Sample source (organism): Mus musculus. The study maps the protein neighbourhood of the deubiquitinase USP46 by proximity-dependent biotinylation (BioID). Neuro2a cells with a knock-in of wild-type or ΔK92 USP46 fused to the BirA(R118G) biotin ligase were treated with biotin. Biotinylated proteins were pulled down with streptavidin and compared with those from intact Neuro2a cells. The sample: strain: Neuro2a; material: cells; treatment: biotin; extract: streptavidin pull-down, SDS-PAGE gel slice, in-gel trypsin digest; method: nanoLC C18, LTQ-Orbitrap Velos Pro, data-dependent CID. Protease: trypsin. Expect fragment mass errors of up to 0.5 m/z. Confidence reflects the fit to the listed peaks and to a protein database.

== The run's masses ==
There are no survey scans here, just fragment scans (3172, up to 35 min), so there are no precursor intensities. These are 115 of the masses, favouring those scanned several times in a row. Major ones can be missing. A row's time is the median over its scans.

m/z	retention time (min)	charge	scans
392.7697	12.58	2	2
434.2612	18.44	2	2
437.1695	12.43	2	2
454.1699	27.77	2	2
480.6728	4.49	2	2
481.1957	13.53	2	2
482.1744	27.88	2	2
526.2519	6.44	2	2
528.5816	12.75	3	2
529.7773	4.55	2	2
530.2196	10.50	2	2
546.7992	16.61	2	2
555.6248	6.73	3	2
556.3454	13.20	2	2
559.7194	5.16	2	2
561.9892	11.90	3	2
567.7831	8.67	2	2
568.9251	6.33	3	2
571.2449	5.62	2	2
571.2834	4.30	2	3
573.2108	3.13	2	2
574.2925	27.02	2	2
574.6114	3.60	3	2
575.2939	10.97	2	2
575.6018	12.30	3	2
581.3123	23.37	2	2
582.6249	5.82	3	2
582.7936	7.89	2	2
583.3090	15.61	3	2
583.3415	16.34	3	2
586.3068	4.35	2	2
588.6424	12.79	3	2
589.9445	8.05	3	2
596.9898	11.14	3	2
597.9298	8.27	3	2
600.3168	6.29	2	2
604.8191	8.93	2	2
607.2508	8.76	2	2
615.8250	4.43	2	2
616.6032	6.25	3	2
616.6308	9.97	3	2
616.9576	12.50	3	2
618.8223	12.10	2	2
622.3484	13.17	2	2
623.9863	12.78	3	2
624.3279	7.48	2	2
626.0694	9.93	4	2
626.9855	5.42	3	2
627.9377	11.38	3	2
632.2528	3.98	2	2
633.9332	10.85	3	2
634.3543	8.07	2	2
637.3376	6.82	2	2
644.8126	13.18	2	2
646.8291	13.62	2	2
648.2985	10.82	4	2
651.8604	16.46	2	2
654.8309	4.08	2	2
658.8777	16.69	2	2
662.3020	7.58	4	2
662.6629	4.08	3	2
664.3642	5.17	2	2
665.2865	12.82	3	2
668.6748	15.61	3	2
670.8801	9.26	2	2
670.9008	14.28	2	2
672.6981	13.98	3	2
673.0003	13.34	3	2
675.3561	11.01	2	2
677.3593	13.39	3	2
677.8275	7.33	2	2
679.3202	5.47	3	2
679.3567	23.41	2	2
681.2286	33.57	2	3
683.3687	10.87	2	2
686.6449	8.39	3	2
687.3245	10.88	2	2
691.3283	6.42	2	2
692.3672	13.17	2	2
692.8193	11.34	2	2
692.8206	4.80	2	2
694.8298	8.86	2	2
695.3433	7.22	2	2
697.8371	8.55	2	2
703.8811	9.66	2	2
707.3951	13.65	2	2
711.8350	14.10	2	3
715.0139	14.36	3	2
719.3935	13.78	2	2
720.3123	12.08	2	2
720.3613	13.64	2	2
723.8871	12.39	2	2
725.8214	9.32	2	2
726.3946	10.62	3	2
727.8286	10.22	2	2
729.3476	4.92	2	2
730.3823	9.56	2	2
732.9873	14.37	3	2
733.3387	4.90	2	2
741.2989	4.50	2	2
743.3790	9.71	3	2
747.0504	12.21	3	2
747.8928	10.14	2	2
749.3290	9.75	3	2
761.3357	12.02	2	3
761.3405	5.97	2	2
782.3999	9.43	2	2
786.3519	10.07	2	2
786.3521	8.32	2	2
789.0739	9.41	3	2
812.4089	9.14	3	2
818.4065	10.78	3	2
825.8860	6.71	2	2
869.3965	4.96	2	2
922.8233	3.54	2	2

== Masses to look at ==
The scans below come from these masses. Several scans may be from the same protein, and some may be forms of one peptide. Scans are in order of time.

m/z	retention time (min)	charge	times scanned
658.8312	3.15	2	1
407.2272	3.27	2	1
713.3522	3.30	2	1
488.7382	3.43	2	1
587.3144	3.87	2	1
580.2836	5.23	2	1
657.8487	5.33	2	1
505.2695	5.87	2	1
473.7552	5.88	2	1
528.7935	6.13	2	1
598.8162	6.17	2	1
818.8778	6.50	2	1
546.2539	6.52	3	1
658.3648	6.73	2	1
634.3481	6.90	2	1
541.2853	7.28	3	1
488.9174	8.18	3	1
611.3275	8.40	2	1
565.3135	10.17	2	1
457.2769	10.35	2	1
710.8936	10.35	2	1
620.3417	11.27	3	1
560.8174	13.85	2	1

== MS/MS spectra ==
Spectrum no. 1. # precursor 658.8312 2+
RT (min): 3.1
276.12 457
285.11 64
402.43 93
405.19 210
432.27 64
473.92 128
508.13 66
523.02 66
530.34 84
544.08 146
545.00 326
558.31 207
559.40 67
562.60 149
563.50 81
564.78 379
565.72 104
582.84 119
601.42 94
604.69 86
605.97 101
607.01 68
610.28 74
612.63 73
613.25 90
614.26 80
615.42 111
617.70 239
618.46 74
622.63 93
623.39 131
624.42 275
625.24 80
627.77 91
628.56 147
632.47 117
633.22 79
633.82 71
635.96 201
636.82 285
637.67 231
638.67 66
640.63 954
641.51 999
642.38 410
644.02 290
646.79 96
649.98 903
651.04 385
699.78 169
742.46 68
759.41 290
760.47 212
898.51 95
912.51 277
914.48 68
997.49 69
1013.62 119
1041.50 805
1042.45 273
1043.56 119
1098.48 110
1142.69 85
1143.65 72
Fragment ions:
ion	m/z
y2	276.12
y3	405.19
y6	759.41
y10²⁺	615.42
b5	558.31
b8	912.51
b9	1041.50
b10	1142.69
y6-NH3	742.46
y8-NH3	997.49
b3-H2O	285.11
a5	530.34
p-H2O²⁺	649.98
b5 13C	559.40
b9 13C	1042.45
b10 13C	1143.65
Plausible peptides: {"SNTVRPQEETR": "99%"}

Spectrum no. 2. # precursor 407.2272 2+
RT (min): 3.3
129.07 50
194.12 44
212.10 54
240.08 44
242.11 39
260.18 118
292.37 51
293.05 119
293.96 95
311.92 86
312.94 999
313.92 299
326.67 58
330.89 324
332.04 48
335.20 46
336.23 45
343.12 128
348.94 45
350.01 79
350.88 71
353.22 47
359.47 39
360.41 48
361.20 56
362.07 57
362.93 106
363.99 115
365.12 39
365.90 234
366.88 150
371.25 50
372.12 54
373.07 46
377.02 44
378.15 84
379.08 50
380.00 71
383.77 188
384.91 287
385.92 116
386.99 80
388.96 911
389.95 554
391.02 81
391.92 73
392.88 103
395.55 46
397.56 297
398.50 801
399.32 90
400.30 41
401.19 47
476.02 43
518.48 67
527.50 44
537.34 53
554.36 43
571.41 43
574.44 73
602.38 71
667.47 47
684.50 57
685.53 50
Fragment ions:
ion	m/z
y2	260.18
y3	388.96
y5	574.44
b2	240.08
b5	554.36
b6	667.47
y1-H2O	129.07
y3-H2O	371.25
y6-H2O	684.50
a2	212.10
p-H2O²⁺	398.50
Plausible peptides: {"(pyro)-QKGQEIK": "85%"}

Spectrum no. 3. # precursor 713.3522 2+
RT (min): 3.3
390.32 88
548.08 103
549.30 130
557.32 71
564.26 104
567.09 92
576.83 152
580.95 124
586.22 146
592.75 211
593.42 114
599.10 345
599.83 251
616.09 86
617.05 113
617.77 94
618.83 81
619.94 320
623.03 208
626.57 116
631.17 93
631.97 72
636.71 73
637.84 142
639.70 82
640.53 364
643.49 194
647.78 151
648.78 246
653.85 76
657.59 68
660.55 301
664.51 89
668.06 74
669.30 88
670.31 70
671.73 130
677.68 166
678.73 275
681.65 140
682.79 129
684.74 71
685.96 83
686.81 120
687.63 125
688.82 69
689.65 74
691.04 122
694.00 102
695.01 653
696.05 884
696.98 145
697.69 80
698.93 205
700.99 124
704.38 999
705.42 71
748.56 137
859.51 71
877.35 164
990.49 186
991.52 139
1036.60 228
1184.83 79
Fragment ions:
ion	m/z
y3	390.32
y6	748.56
y7	877.35
y8	990.49
y10	1184.83
b5	549.30
b9	1036.60
b11²⁺	640.53
y7-H2O	859.51
p-H2O²⁺	704.38
y8 13C	991.52
Plausible peptides: {"LQGHLENEDKDK": "99%"}

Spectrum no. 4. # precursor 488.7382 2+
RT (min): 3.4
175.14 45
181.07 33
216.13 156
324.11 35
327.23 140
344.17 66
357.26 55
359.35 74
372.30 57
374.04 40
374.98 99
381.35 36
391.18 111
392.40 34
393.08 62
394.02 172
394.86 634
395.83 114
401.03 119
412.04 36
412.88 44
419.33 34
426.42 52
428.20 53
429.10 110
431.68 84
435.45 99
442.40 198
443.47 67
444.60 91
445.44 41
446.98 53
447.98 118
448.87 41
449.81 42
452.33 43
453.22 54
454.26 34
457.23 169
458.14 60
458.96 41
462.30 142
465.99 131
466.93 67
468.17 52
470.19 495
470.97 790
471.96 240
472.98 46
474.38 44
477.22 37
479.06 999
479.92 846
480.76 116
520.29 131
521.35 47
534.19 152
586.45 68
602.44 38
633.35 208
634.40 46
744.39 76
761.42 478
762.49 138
Fragment ions:
ion	m/z
y1	175.14
y3	391.18
y4	520.29
y5	633.35
y6	761.42
b2	216.13
b3	344.17
b4	457.23
b5	586.45
y6-NH3	744.39
b3-NH3	327.23
b4 13C	458.14
y4 13C	521.35
y5 13C	634.40
y6 13C	762.49
Plausible peptides: {"SQQLESER": "99%"}

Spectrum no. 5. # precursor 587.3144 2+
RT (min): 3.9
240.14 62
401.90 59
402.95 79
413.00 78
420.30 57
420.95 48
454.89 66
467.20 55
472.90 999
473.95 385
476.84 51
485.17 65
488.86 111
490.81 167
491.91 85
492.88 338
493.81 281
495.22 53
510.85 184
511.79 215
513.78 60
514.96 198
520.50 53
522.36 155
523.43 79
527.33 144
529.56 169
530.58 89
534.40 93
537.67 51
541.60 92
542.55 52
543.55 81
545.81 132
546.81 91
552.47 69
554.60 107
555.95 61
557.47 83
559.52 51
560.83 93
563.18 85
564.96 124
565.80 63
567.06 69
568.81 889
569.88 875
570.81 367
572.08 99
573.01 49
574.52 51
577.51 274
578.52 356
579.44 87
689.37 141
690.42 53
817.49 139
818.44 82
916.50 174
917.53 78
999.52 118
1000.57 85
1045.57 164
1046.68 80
Fragment ions:
ion	m/z
y6	689.37
y7	817.49
y8	916.50
y9	1045.57
b4	485.17
b9	999.52
b2-H2O	240.14
b4-H2O	467.20
p-H2O²⁺	578.52
y6 13C	690.42
y7 13C	818.44
y8 13C	917.53
b9 13C	1000.57
y9 13C	1046.68
Plausible peptides: {"KEVQSQLADR": "99%"}

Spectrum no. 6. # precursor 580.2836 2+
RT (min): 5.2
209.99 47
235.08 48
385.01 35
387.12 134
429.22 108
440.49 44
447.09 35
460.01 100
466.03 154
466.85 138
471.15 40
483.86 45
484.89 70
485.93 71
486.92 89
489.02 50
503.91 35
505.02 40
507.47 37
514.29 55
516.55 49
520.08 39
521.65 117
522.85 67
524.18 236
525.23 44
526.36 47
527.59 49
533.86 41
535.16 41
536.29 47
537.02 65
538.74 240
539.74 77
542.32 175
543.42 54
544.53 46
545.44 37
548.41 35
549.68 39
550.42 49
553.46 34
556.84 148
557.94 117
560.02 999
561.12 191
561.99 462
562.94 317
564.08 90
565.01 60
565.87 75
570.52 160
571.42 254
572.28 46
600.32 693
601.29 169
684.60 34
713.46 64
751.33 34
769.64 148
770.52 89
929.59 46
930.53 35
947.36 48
Fragment ions:
ion	m/z
y5	600.32
y6	713.46
y8	929.59
b4	447.09
b5	560.02
b4-H2O	429.22
b5-H2O	542.32
p-H2O²⁺	571.42
b5-H2O 13C	543.42
b5 13C	561.12
y5 13C	601.29
y8 13C	930.53
Plausible peptides: {"ETDTLPEQAR": "90%"}

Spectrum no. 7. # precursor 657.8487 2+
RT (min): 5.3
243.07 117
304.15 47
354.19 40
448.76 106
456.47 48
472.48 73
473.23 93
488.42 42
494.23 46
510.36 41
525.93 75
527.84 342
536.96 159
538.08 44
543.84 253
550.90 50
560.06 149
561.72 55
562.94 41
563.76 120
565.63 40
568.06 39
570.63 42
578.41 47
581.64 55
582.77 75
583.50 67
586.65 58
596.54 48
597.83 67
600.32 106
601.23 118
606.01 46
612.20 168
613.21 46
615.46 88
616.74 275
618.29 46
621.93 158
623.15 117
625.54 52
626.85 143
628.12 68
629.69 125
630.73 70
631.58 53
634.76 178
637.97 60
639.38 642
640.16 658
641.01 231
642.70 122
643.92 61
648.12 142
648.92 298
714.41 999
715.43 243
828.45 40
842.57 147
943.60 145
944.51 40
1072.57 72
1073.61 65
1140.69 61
Fragment ions:
ion	m/z
y2	304.15
y4	488.42
y6	714.41
y7	842.57
y8	943.60
y8²⁺	472.48
y9	1072.57
y9²⁺	536.96
b2	243.07
b4	473.23
b5	601.23
b10	1140.69
y5-NH3	600.32
y9-H2O²⁺	527.84
b3-H2O	354.19
p-H2O²⁺	648.92
y6 13C	715.43
y8 13C	944.51
Plausible peptides: {"LEETKPEIAER": "99%"}

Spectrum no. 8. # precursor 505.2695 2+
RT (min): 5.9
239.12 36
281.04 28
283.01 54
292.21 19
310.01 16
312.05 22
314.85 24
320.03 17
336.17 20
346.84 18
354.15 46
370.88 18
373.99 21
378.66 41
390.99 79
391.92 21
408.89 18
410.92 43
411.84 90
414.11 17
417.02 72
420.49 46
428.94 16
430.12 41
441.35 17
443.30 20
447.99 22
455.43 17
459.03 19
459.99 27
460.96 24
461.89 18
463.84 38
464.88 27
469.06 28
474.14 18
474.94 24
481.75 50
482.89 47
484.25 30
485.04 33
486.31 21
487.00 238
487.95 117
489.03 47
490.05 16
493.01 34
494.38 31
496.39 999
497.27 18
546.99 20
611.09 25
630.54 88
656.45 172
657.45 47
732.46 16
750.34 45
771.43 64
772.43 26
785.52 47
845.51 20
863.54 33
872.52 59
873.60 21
Fragment ions:
ion	m/z
y6	656.45
y7	771.43
y8	872.52
b2	239.12
b3	354.15
b7	750.34
b8	863.54
p-H2O²⁺	496.39
y6 13C	657.45
y7 13C	772.43
y8 13C	873.60
Plausible peptides: {"HTDPEGIIK": "99%"}

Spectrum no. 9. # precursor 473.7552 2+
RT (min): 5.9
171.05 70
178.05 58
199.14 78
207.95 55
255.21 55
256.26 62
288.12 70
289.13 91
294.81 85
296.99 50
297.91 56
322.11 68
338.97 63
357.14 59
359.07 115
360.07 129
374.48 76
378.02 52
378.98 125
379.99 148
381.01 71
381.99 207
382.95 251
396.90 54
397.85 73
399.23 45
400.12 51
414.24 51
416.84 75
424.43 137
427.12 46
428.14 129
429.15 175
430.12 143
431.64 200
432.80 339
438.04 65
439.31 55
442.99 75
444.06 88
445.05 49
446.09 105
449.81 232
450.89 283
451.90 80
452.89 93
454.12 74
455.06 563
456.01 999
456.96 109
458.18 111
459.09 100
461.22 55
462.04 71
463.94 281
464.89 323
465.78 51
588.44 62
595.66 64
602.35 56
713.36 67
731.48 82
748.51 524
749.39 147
Fragment ions:
ion	m/z
y5²⁺	294.81
y6	748.51
y7²⁺	424.43
b2	199.14
b4-H2O	455.06
a2	171.05
b3 or y3	359.07
p-H2O²⁺	464.89
y6 13C	749.39
Plausible peptides: {"VVC(cam)NDIVK": "85%"}

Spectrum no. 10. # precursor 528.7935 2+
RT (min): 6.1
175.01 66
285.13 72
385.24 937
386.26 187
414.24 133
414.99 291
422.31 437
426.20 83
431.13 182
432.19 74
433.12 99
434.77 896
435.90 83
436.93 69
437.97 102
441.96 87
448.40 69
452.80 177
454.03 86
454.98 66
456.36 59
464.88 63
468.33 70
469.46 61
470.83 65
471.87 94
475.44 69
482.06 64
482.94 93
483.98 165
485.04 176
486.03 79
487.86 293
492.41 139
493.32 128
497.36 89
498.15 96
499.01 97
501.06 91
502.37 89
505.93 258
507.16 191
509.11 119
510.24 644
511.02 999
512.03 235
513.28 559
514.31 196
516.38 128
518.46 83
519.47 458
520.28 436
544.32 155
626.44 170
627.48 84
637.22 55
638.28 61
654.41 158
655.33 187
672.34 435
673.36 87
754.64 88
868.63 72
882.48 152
Fragment ions:
ion	m/z
y1	175.01
y3	385.24
y4	513.28
y5	626.44
y7	868.63
y7²⁺	434.77
b4	431.13
b5	544.32
b6	672.34
b8	882.48
b3-H2O	285.13
b4-NH3	414.24
b6-H2O	654.41
b6-NH3	655.33
p-H2O²⁺	519.47
y3 13C	386.26
b4 13C	432.19
y4 13C	514.31
y5 13C	627.48
b6 13C	673.36
Plausible peptides: {"TSNQLQPIR": "99%"}

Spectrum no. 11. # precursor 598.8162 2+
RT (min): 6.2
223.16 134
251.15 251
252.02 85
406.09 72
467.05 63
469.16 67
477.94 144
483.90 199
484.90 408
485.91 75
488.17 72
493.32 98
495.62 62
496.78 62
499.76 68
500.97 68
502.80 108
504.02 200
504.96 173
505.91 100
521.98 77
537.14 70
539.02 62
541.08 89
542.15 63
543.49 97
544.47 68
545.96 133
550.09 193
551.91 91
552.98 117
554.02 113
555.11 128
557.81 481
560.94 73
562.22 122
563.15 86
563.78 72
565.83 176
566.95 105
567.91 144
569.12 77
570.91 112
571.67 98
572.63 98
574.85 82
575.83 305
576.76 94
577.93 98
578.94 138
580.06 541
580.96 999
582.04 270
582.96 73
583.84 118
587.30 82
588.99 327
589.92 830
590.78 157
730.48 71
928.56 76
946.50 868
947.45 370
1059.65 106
Fragment ions:
ion	m/z
y4	488.17
y6	730.48
y8	946.50
y9	1059.65
b2	251.15
b4	467.05
y8-H2O	928.56
b5-H2O	562.22
a2	223.16
p-H2O²⁺	589.92
y8 13C	947.45
Plausible peptides: {"HLSEIENNIK": "99%"}

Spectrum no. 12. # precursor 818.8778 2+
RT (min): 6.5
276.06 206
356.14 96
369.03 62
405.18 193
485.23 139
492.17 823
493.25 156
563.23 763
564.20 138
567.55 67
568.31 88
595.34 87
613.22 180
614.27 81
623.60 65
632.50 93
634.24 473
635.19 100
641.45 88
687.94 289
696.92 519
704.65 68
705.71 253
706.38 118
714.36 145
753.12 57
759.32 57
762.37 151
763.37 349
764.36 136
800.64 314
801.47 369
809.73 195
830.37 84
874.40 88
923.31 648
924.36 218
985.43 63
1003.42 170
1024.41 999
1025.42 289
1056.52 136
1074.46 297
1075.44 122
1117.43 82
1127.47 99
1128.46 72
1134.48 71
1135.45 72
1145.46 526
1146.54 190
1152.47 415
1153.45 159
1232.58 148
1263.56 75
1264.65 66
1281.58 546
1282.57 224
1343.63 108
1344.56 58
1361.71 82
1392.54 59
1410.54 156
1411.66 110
Fragment ions:
ion	m/z
y2	276.06
y3	405.18
y4	492.17
y5	563.23
y6	634.24
y7	763.37
y8	923.31
y9	1024.41
y10	1152.47
y11	1281.58
y11²⁺	641.45
y12	1410.54
y12²⁺	705.71
y13²⁺	762.37
b3	356.14
b4	485.23
b5	613.22
b6	714.36
b7	874.40
b8	1003.42
b9	1074.46
b10	1145.46
b11	1232.58
y10-H2O	1134.48
y10-NH3	1135.45
y11-H2O	1263.56
y12-H2O	1392.54
y12-H2O²⁺	696.92
b5-H2O	595.34
b8-H2O	985.43
b9-H2O	1056.52
b10-H2O	1127.47
b12-H2O	1343.63
p-H2O²⁺	809.73
y4 13C	493.25
y5 13C	564.20
b5 13C	614.27
y6 13C	635.19
y7 13C	764.36
y8 13C	924.36
y9 13C	1025.42
b9 13C	1075.44
b10 13C	1146.54
y10 13C	1153.45
y11-H2O 13C	1264.65
y11 13C	1282.57
y12 13C	1411.66
Plausible peptides: {"LLEEQTC(cam)EAASETR": "99%"}

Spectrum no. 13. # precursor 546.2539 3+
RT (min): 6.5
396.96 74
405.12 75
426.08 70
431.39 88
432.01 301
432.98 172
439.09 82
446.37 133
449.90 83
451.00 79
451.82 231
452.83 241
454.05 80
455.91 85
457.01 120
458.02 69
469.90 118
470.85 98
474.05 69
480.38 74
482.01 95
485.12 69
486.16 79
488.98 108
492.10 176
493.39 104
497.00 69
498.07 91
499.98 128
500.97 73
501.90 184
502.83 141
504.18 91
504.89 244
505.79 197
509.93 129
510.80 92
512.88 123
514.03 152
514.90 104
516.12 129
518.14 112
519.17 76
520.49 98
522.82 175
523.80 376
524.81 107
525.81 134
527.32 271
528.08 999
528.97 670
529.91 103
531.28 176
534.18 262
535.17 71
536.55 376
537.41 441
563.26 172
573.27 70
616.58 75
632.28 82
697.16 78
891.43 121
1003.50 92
Same neutral mass as scan 12, at another charge and at about the same time. Shared peaks include that scan's b4, b8, y3, y4 and y5.
Fragment ions:
ion	m/z
y3	405.12
y4	492.10
y5	563.26
y9²⁺	512.88
b4	485.12
b8	1003.50
b9²⁺	537.41
b10²⁺	573.27
Plausible peptides: {"LLEEQTC(cam)EAASETR": "90%"}

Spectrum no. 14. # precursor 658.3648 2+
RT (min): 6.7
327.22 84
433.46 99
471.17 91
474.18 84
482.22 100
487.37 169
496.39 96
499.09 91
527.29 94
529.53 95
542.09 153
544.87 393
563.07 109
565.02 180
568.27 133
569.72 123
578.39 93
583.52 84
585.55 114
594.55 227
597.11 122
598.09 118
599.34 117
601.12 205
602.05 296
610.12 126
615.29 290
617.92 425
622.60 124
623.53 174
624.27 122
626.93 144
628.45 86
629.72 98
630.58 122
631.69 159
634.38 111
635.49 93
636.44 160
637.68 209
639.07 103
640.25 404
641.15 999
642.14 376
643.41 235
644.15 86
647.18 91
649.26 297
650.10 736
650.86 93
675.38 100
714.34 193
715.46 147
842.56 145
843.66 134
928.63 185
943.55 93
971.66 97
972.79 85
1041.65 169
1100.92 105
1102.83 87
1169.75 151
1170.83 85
Fragment ions:
ion	m/z
y4	487.37
y6	714.34
y7	842.56
y8	971.66
b4	474.18
b8	928.63
b9	1041.65
b10	1169.75
b3-H2O	327.22
p-H2O²⁺	649.26
b10 13C	1170.83
Plausible peptides: {"SQEEKLNVLQK": "99%"}

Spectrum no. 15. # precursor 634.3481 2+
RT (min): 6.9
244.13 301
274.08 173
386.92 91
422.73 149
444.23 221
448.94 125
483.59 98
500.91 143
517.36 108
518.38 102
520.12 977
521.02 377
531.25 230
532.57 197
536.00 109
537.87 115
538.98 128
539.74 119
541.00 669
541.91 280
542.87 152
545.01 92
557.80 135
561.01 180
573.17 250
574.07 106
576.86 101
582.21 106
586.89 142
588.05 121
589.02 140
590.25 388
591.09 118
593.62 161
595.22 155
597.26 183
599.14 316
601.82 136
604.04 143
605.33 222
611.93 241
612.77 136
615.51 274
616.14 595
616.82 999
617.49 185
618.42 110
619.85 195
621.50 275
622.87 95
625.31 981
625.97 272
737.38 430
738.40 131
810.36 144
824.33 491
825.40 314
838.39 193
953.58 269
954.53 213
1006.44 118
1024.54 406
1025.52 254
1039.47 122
Fragment ions:
ion	m/z
y2	244.13
y7	737.38
y8	824.33
y9	953.58
y11²⁺	599.14
b4	444.23
b5	531.25
b8	838.39
b10	1024.54
b10-H2O	1006.44
p-H2O²⁺	625.31
y7 13C	738.40
y8 13C	825.40
b10 13C	1025.52
Plausible peptides: {"ADKESPPISVPK": "99%"}

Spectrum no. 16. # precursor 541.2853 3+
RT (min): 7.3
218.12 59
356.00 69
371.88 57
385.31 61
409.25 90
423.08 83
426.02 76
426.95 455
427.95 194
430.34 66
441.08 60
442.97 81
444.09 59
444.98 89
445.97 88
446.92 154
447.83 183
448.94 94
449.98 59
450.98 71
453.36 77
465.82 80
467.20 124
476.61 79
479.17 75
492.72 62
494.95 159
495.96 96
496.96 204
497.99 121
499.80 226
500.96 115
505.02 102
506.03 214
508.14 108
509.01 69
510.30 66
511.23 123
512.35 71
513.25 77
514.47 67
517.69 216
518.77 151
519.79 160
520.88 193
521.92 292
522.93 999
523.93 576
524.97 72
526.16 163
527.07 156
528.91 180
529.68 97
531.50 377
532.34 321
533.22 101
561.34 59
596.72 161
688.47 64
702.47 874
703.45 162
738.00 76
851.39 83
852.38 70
Fragment ions:
ion	m/z
y2	218.12
y6	688.47
y7	851.39
y9²⁺	531.50
b7²⁺	467.20
b11²⁺	702.47
b12²⁺	738.00
a3	385.31
b8-H2O²⁺ or y9-NH3²⁺	522.93
Plausible peptides: {"RKQFPLYEEPDAK as its M+1 isotope": "90%"}

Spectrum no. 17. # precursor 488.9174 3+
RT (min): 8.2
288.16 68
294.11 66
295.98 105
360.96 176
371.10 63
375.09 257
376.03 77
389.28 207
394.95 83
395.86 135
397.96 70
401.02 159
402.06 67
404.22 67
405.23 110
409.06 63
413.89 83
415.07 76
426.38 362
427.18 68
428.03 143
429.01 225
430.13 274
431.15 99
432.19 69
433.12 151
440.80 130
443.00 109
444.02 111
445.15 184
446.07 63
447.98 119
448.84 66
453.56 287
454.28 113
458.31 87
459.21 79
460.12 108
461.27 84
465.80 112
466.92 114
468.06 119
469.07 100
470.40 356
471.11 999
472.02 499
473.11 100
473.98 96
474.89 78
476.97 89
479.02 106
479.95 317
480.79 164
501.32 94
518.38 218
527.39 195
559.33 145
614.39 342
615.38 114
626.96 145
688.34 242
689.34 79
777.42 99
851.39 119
Fragment ions:
ion	m/z
y4	430.13
y5	559.33
y6	688.34
y7	851.39
y7²⁺	426.38
b3	404.22
b4	501.32
b5	614.39
b6	777.42
b6²⁺	389.28
b8²⁺	518.38
y4 13C	431.15
b5 13C	615.38
y6 13C	689.34
Plausible peptides: {"KQFPLYEEPDAK": "98%"}

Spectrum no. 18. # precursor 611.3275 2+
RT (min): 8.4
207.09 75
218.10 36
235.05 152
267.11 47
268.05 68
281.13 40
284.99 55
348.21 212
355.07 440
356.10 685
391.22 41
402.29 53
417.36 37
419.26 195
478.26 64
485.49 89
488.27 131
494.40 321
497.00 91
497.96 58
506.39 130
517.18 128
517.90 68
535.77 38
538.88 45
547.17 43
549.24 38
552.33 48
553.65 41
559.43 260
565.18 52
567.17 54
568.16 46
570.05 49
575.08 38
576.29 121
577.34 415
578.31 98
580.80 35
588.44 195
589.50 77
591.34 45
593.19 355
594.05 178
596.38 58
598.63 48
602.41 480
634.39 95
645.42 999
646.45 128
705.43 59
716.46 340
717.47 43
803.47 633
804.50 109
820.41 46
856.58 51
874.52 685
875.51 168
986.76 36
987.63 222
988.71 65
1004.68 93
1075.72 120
Fragment ions:
ion	m/z
y6	588.44
y7	645.42
y8	716.46
y9	803.47
y10	874.52
y11	987.63
y11²⁺	494.40
b2	235.05
b3	348.21
b4	419.26
b5	506.39
b6	577.34
b7	634.39
b8	705.43
b9	820.41
b11	1004.68
b12	1075.72
y10-H2O	856.58
y11-H2O²⁺	485.49
b5-H2O	488.27
b6-H2O	559.43
a2	207.09
a4	391.22
a5	478.26
p-H2O²⁺	602.41
b6 13C	578.31
y6 13C	589.50
y7 13C	646.45
y8 13C	717.47
y9 13C	804.50
y10 13C	875.51
y11 13C	988.71
Plausible peptides: {"AYIASAGADALAK": "99%"}

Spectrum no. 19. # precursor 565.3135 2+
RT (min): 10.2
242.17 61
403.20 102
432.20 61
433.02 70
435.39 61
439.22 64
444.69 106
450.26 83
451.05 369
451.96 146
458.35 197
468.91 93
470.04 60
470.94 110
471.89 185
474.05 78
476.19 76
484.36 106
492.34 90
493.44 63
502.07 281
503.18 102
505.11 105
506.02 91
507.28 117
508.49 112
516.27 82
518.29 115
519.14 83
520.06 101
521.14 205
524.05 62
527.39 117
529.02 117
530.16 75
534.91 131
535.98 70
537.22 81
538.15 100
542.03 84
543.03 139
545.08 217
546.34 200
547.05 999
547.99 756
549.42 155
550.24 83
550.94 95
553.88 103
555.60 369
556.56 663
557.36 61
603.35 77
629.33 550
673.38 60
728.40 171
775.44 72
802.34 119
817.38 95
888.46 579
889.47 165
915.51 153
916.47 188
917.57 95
Fragment ions:
ion	m/z
y4	516.27
y5	603.35
y7	817.38
y8	888.46
b2	242.17
b5	527.39
p-H2O²⁺	556.56
y8 13C	889.47
Plausible peptides: {"IQADVSEVLR": "90%"}

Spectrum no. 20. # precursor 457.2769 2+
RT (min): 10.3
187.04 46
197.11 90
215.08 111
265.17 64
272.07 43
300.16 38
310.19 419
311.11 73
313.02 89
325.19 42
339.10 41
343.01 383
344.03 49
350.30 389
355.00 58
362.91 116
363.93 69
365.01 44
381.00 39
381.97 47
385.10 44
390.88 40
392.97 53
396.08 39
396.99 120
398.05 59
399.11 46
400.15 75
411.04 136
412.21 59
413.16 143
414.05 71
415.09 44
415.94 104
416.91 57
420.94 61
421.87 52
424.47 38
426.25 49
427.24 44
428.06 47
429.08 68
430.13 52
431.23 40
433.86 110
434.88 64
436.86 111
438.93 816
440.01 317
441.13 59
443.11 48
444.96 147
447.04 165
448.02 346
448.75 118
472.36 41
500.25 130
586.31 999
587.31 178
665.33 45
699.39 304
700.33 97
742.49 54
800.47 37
Fragment ions:
ion	m/z
y6	699.39
y6²⁺	350.30
y7	800.47
b2	215.08
b2-H2O	197.11
a2	187.04
y3 or b3	343.01
p-H2O²⁺	448.02
y6 13C	700.33
Plausible peptides: {"LTKDLPAR": "45%", "ITLPSINR": "15%"}

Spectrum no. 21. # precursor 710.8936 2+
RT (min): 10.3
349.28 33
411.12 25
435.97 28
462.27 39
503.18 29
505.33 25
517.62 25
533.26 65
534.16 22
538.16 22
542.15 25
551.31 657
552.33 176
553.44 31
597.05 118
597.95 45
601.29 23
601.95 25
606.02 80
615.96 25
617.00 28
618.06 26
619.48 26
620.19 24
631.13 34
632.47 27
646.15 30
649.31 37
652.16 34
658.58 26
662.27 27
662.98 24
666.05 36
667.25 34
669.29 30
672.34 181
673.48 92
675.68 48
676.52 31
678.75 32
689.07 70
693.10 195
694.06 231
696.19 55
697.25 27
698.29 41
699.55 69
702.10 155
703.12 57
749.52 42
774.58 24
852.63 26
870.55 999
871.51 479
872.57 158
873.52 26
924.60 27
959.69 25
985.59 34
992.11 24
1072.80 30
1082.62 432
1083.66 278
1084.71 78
Fragment ions:
ion	m/z
y3	349.28
y4	462.27
y6	672.34
y8	870.55
y9	985.59
y10	1082.62
y11²⁺	606.02
b5	551.31
b7	749.52
b9	959.69
y11-H2O²⁺	597.05
b5-H2O	533.26
p-H2O²⁺	702.10
b5-H2O 13C	534.16
b5 13C	552.33
y6 13C	673.48
y8 13C	871.51
y10 13C	1083.66
Plausible peptides: {"(pyro)-QVKPDPTPLLSSR": "99%"}

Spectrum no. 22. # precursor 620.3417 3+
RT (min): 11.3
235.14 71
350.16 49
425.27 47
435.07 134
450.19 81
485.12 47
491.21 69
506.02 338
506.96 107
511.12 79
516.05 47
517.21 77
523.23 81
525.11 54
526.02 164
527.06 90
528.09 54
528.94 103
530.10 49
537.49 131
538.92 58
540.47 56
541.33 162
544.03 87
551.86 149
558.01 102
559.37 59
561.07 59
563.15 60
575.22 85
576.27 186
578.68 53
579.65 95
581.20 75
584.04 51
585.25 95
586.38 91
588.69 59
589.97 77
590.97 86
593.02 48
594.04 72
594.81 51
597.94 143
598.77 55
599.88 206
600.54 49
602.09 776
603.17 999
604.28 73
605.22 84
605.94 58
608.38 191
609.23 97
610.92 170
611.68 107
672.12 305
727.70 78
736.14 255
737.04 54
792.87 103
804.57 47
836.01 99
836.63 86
Fragment ions:
ion	m/z
y4	523.23
y7	804.57
y10²⁺	537.49
y11²⁺	594.04
y13²⁺	672.12
y14²⁺	736.14
y15²⁺	792.87
y16²⁺	836.01
b5	517.21
Plausible peptides: {"TSSLQVGLPTAAIPHNPR": "95%"}

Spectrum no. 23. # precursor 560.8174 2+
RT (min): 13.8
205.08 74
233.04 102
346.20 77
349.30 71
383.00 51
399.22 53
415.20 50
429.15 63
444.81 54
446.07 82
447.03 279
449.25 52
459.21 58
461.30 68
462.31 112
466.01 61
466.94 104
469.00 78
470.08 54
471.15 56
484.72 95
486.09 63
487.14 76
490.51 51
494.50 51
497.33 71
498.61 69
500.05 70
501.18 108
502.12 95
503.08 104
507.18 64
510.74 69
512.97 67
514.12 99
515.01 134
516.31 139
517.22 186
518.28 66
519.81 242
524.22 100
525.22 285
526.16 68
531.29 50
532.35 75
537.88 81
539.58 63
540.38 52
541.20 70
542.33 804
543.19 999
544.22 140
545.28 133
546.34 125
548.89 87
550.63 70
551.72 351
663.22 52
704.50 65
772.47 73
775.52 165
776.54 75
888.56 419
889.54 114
Fragment ions:
ion	m/z
y3	349.30
y4	462.31
y6	704.50
y7	775.52
y8	888.56
y8²⁺	444.81
b2	233.04
b3	346.20
b7	772.47
b4-H2O	399.22
a2	205.08
p-H2O²⁺	551.72
y7 13C	776.54
y8 13C	889.54
Plausible peptides: {"TMLAEILTTK": "99%"}

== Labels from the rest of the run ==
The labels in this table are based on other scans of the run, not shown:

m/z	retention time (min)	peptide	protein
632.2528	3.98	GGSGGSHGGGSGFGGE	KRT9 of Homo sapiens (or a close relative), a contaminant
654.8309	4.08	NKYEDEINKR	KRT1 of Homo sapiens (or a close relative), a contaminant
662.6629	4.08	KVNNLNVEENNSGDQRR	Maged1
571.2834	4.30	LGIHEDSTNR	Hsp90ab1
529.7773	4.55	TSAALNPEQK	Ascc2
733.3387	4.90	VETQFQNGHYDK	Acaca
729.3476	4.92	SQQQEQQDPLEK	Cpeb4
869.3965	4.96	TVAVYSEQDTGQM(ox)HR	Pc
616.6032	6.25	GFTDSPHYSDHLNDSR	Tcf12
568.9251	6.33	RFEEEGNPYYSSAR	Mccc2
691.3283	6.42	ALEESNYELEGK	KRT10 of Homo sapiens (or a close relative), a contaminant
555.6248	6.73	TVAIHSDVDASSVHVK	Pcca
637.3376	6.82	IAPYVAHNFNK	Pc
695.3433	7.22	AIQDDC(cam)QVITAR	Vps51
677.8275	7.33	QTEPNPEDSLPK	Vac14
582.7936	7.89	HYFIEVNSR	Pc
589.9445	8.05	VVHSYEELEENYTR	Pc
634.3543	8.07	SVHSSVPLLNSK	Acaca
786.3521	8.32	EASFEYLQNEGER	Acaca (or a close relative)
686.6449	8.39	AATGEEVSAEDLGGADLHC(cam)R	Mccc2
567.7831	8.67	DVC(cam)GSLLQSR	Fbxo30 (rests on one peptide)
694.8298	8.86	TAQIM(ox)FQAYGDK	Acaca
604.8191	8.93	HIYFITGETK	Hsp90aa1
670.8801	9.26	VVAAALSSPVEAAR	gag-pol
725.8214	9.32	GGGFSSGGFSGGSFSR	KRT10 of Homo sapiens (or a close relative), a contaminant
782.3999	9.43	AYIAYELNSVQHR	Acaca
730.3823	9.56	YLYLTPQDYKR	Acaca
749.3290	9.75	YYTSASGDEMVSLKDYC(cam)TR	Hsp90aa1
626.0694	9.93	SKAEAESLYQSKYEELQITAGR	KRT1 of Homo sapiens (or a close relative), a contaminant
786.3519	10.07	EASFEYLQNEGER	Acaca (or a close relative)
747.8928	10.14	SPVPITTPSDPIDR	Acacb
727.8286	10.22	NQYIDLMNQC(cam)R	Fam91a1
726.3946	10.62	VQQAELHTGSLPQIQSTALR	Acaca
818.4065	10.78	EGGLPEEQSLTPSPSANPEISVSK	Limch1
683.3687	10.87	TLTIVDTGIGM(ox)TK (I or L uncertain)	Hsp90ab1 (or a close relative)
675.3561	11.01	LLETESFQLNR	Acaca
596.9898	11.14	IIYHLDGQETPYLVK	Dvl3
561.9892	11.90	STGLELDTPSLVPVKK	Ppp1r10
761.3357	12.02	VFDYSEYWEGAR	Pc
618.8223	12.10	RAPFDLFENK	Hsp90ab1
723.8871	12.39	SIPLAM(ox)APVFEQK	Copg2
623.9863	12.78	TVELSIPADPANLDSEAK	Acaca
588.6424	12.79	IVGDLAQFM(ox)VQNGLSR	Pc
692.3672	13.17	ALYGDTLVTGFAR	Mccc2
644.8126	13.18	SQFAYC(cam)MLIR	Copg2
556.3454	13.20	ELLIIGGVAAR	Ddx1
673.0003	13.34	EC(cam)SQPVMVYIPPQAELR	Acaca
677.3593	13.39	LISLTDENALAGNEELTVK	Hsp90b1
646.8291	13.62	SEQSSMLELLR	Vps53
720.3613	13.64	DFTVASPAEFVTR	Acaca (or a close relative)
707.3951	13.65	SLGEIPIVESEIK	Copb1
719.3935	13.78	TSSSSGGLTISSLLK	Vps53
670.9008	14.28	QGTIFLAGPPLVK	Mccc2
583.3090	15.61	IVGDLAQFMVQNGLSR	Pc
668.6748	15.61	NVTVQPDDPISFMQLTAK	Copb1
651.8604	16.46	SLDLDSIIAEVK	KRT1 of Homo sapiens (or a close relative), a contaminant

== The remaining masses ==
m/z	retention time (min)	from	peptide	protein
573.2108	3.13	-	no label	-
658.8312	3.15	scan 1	SNTVRPQEETR	Zdbf2
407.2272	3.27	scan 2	(pyro)-QKGQEIK	Strn3
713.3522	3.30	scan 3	LQGHLENEDKDK	Hlcs
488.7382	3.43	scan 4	SQQLESER	Cip2a
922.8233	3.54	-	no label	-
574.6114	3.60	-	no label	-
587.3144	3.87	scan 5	KEVQSQLADR	Cip2a
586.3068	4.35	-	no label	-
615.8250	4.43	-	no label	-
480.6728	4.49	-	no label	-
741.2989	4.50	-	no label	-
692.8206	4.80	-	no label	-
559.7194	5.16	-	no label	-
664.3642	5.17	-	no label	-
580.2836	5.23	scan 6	ETDTLPEQAR	Zdbf2
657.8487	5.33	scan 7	LEETKPEIAER	Ttk
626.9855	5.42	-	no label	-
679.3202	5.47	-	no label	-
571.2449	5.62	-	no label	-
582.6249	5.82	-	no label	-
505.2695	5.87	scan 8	HTDPEGIIK	Hlcs
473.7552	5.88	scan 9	VVC(cam)NDIVK	Snx25
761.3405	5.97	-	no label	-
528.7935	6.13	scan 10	TSNQLQPIR	Gen1
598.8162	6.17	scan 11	HLSEIENNIK	Gen1
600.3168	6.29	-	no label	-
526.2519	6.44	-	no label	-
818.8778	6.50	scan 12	LLEEQTC(cam)EAASETR	Akap8
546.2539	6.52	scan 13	LLEEQTC(cam)EAASETR	Akap8
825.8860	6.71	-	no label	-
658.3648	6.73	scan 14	SQEEKLNVLQK	Cip2a
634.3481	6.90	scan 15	ADKESPPISVPK	Ttk
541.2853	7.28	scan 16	RKQFPLYEEPDAK as its M+1 isotope	Akap8
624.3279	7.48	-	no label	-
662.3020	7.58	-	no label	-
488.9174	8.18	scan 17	KQFPLYEEPDAK	Akap8
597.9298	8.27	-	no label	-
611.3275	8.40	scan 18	AYIASAGADALAK	Strn3
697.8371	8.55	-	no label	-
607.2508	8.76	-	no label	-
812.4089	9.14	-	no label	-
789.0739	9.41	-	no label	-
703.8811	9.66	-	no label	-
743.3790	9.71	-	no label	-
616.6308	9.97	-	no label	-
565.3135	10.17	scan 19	IQADVSEVLR	Snx25
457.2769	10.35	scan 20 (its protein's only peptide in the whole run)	LTKDLPAR (only a guess)	Ankle1, if the peptide is right (rests on one peptide)
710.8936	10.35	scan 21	(pyro)-QVKPDPTPLLSSR	Ascc2
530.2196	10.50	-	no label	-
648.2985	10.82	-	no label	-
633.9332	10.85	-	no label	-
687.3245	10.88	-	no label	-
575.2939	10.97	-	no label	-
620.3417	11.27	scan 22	TSSLQVGLPTAAIPHNPR	Gen1
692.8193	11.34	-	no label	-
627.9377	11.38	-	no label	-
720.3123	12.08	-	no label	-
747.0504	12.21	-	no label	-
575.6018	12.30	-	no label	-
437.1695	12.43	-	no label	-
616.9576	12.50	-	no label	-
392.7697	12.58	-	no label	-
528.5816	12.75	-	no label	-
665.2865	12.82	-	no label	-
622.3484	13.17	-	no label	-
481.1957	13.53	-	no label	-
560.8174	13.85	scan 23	TMLAEILTTK	Snx25
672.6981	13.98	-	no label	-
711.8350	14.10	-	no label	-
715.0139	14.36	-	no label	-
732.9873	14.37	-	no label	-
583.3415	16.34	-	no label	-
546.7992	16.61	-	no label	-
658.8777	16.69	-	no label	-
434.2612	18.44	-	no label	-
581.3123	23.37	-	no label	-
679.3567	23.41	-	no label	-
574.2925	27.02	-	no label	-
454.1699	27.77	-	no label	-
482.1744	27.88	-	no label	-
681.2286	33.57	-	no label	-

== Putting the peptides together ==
- Scans 1 and 6: 2 peptides of DBF4-type zinc finger-containing protein 2 homolog (Zdbf2, Q5SS00). These scans cover residues 302-311 and 324-334 of its 2493 residues.
- Scans 2 and 18: 2 peptides of Striatin-3 (Strn3, Q9ERG2). These scans cover residues 232-238 and 781-793 of its 796 residues.
- Scans 3 and 8: 2 peptides of Biotin--protein ligase (Hlcs, Q920N2). These scans cover residues 299-310 and 402-410 of its 722 residues.
- Scans 4, 5 and 14: 3 peptides of Protein CIP2A (Cip2a, Q8BWY9). These scans cover residues 697-704, 790-799 and 812-822 of its 907 residues.
- Scans 7 and 15: 2 peptides of Dual specificity protein kinase TTK (Ttk, P35761). These scans cover residues 387-397 and 431-442 of its 856 residues.
- Scans 9, 19 and 23: 3 peptides of Sorting nexin-25 (Snx25, Q3ZT31). These scans cover residues 58-65, 128-137 and 375-384 of its 840 residues.
- Scans 10, 11 and 22: 3 peptides of Flap endonuclease GEN homolog 1 (Gen1, Q8BMI4). These scans cover residues 307-316, 392-400 and 756-773 of its 908 residues.
- Scans 12, 13, 16 and 17: 3 peptides of A-kinase anchor protein 8 (Akap8, Q9DBR0). These scans cover residues 302-314 and 620-633 of its 687 residues.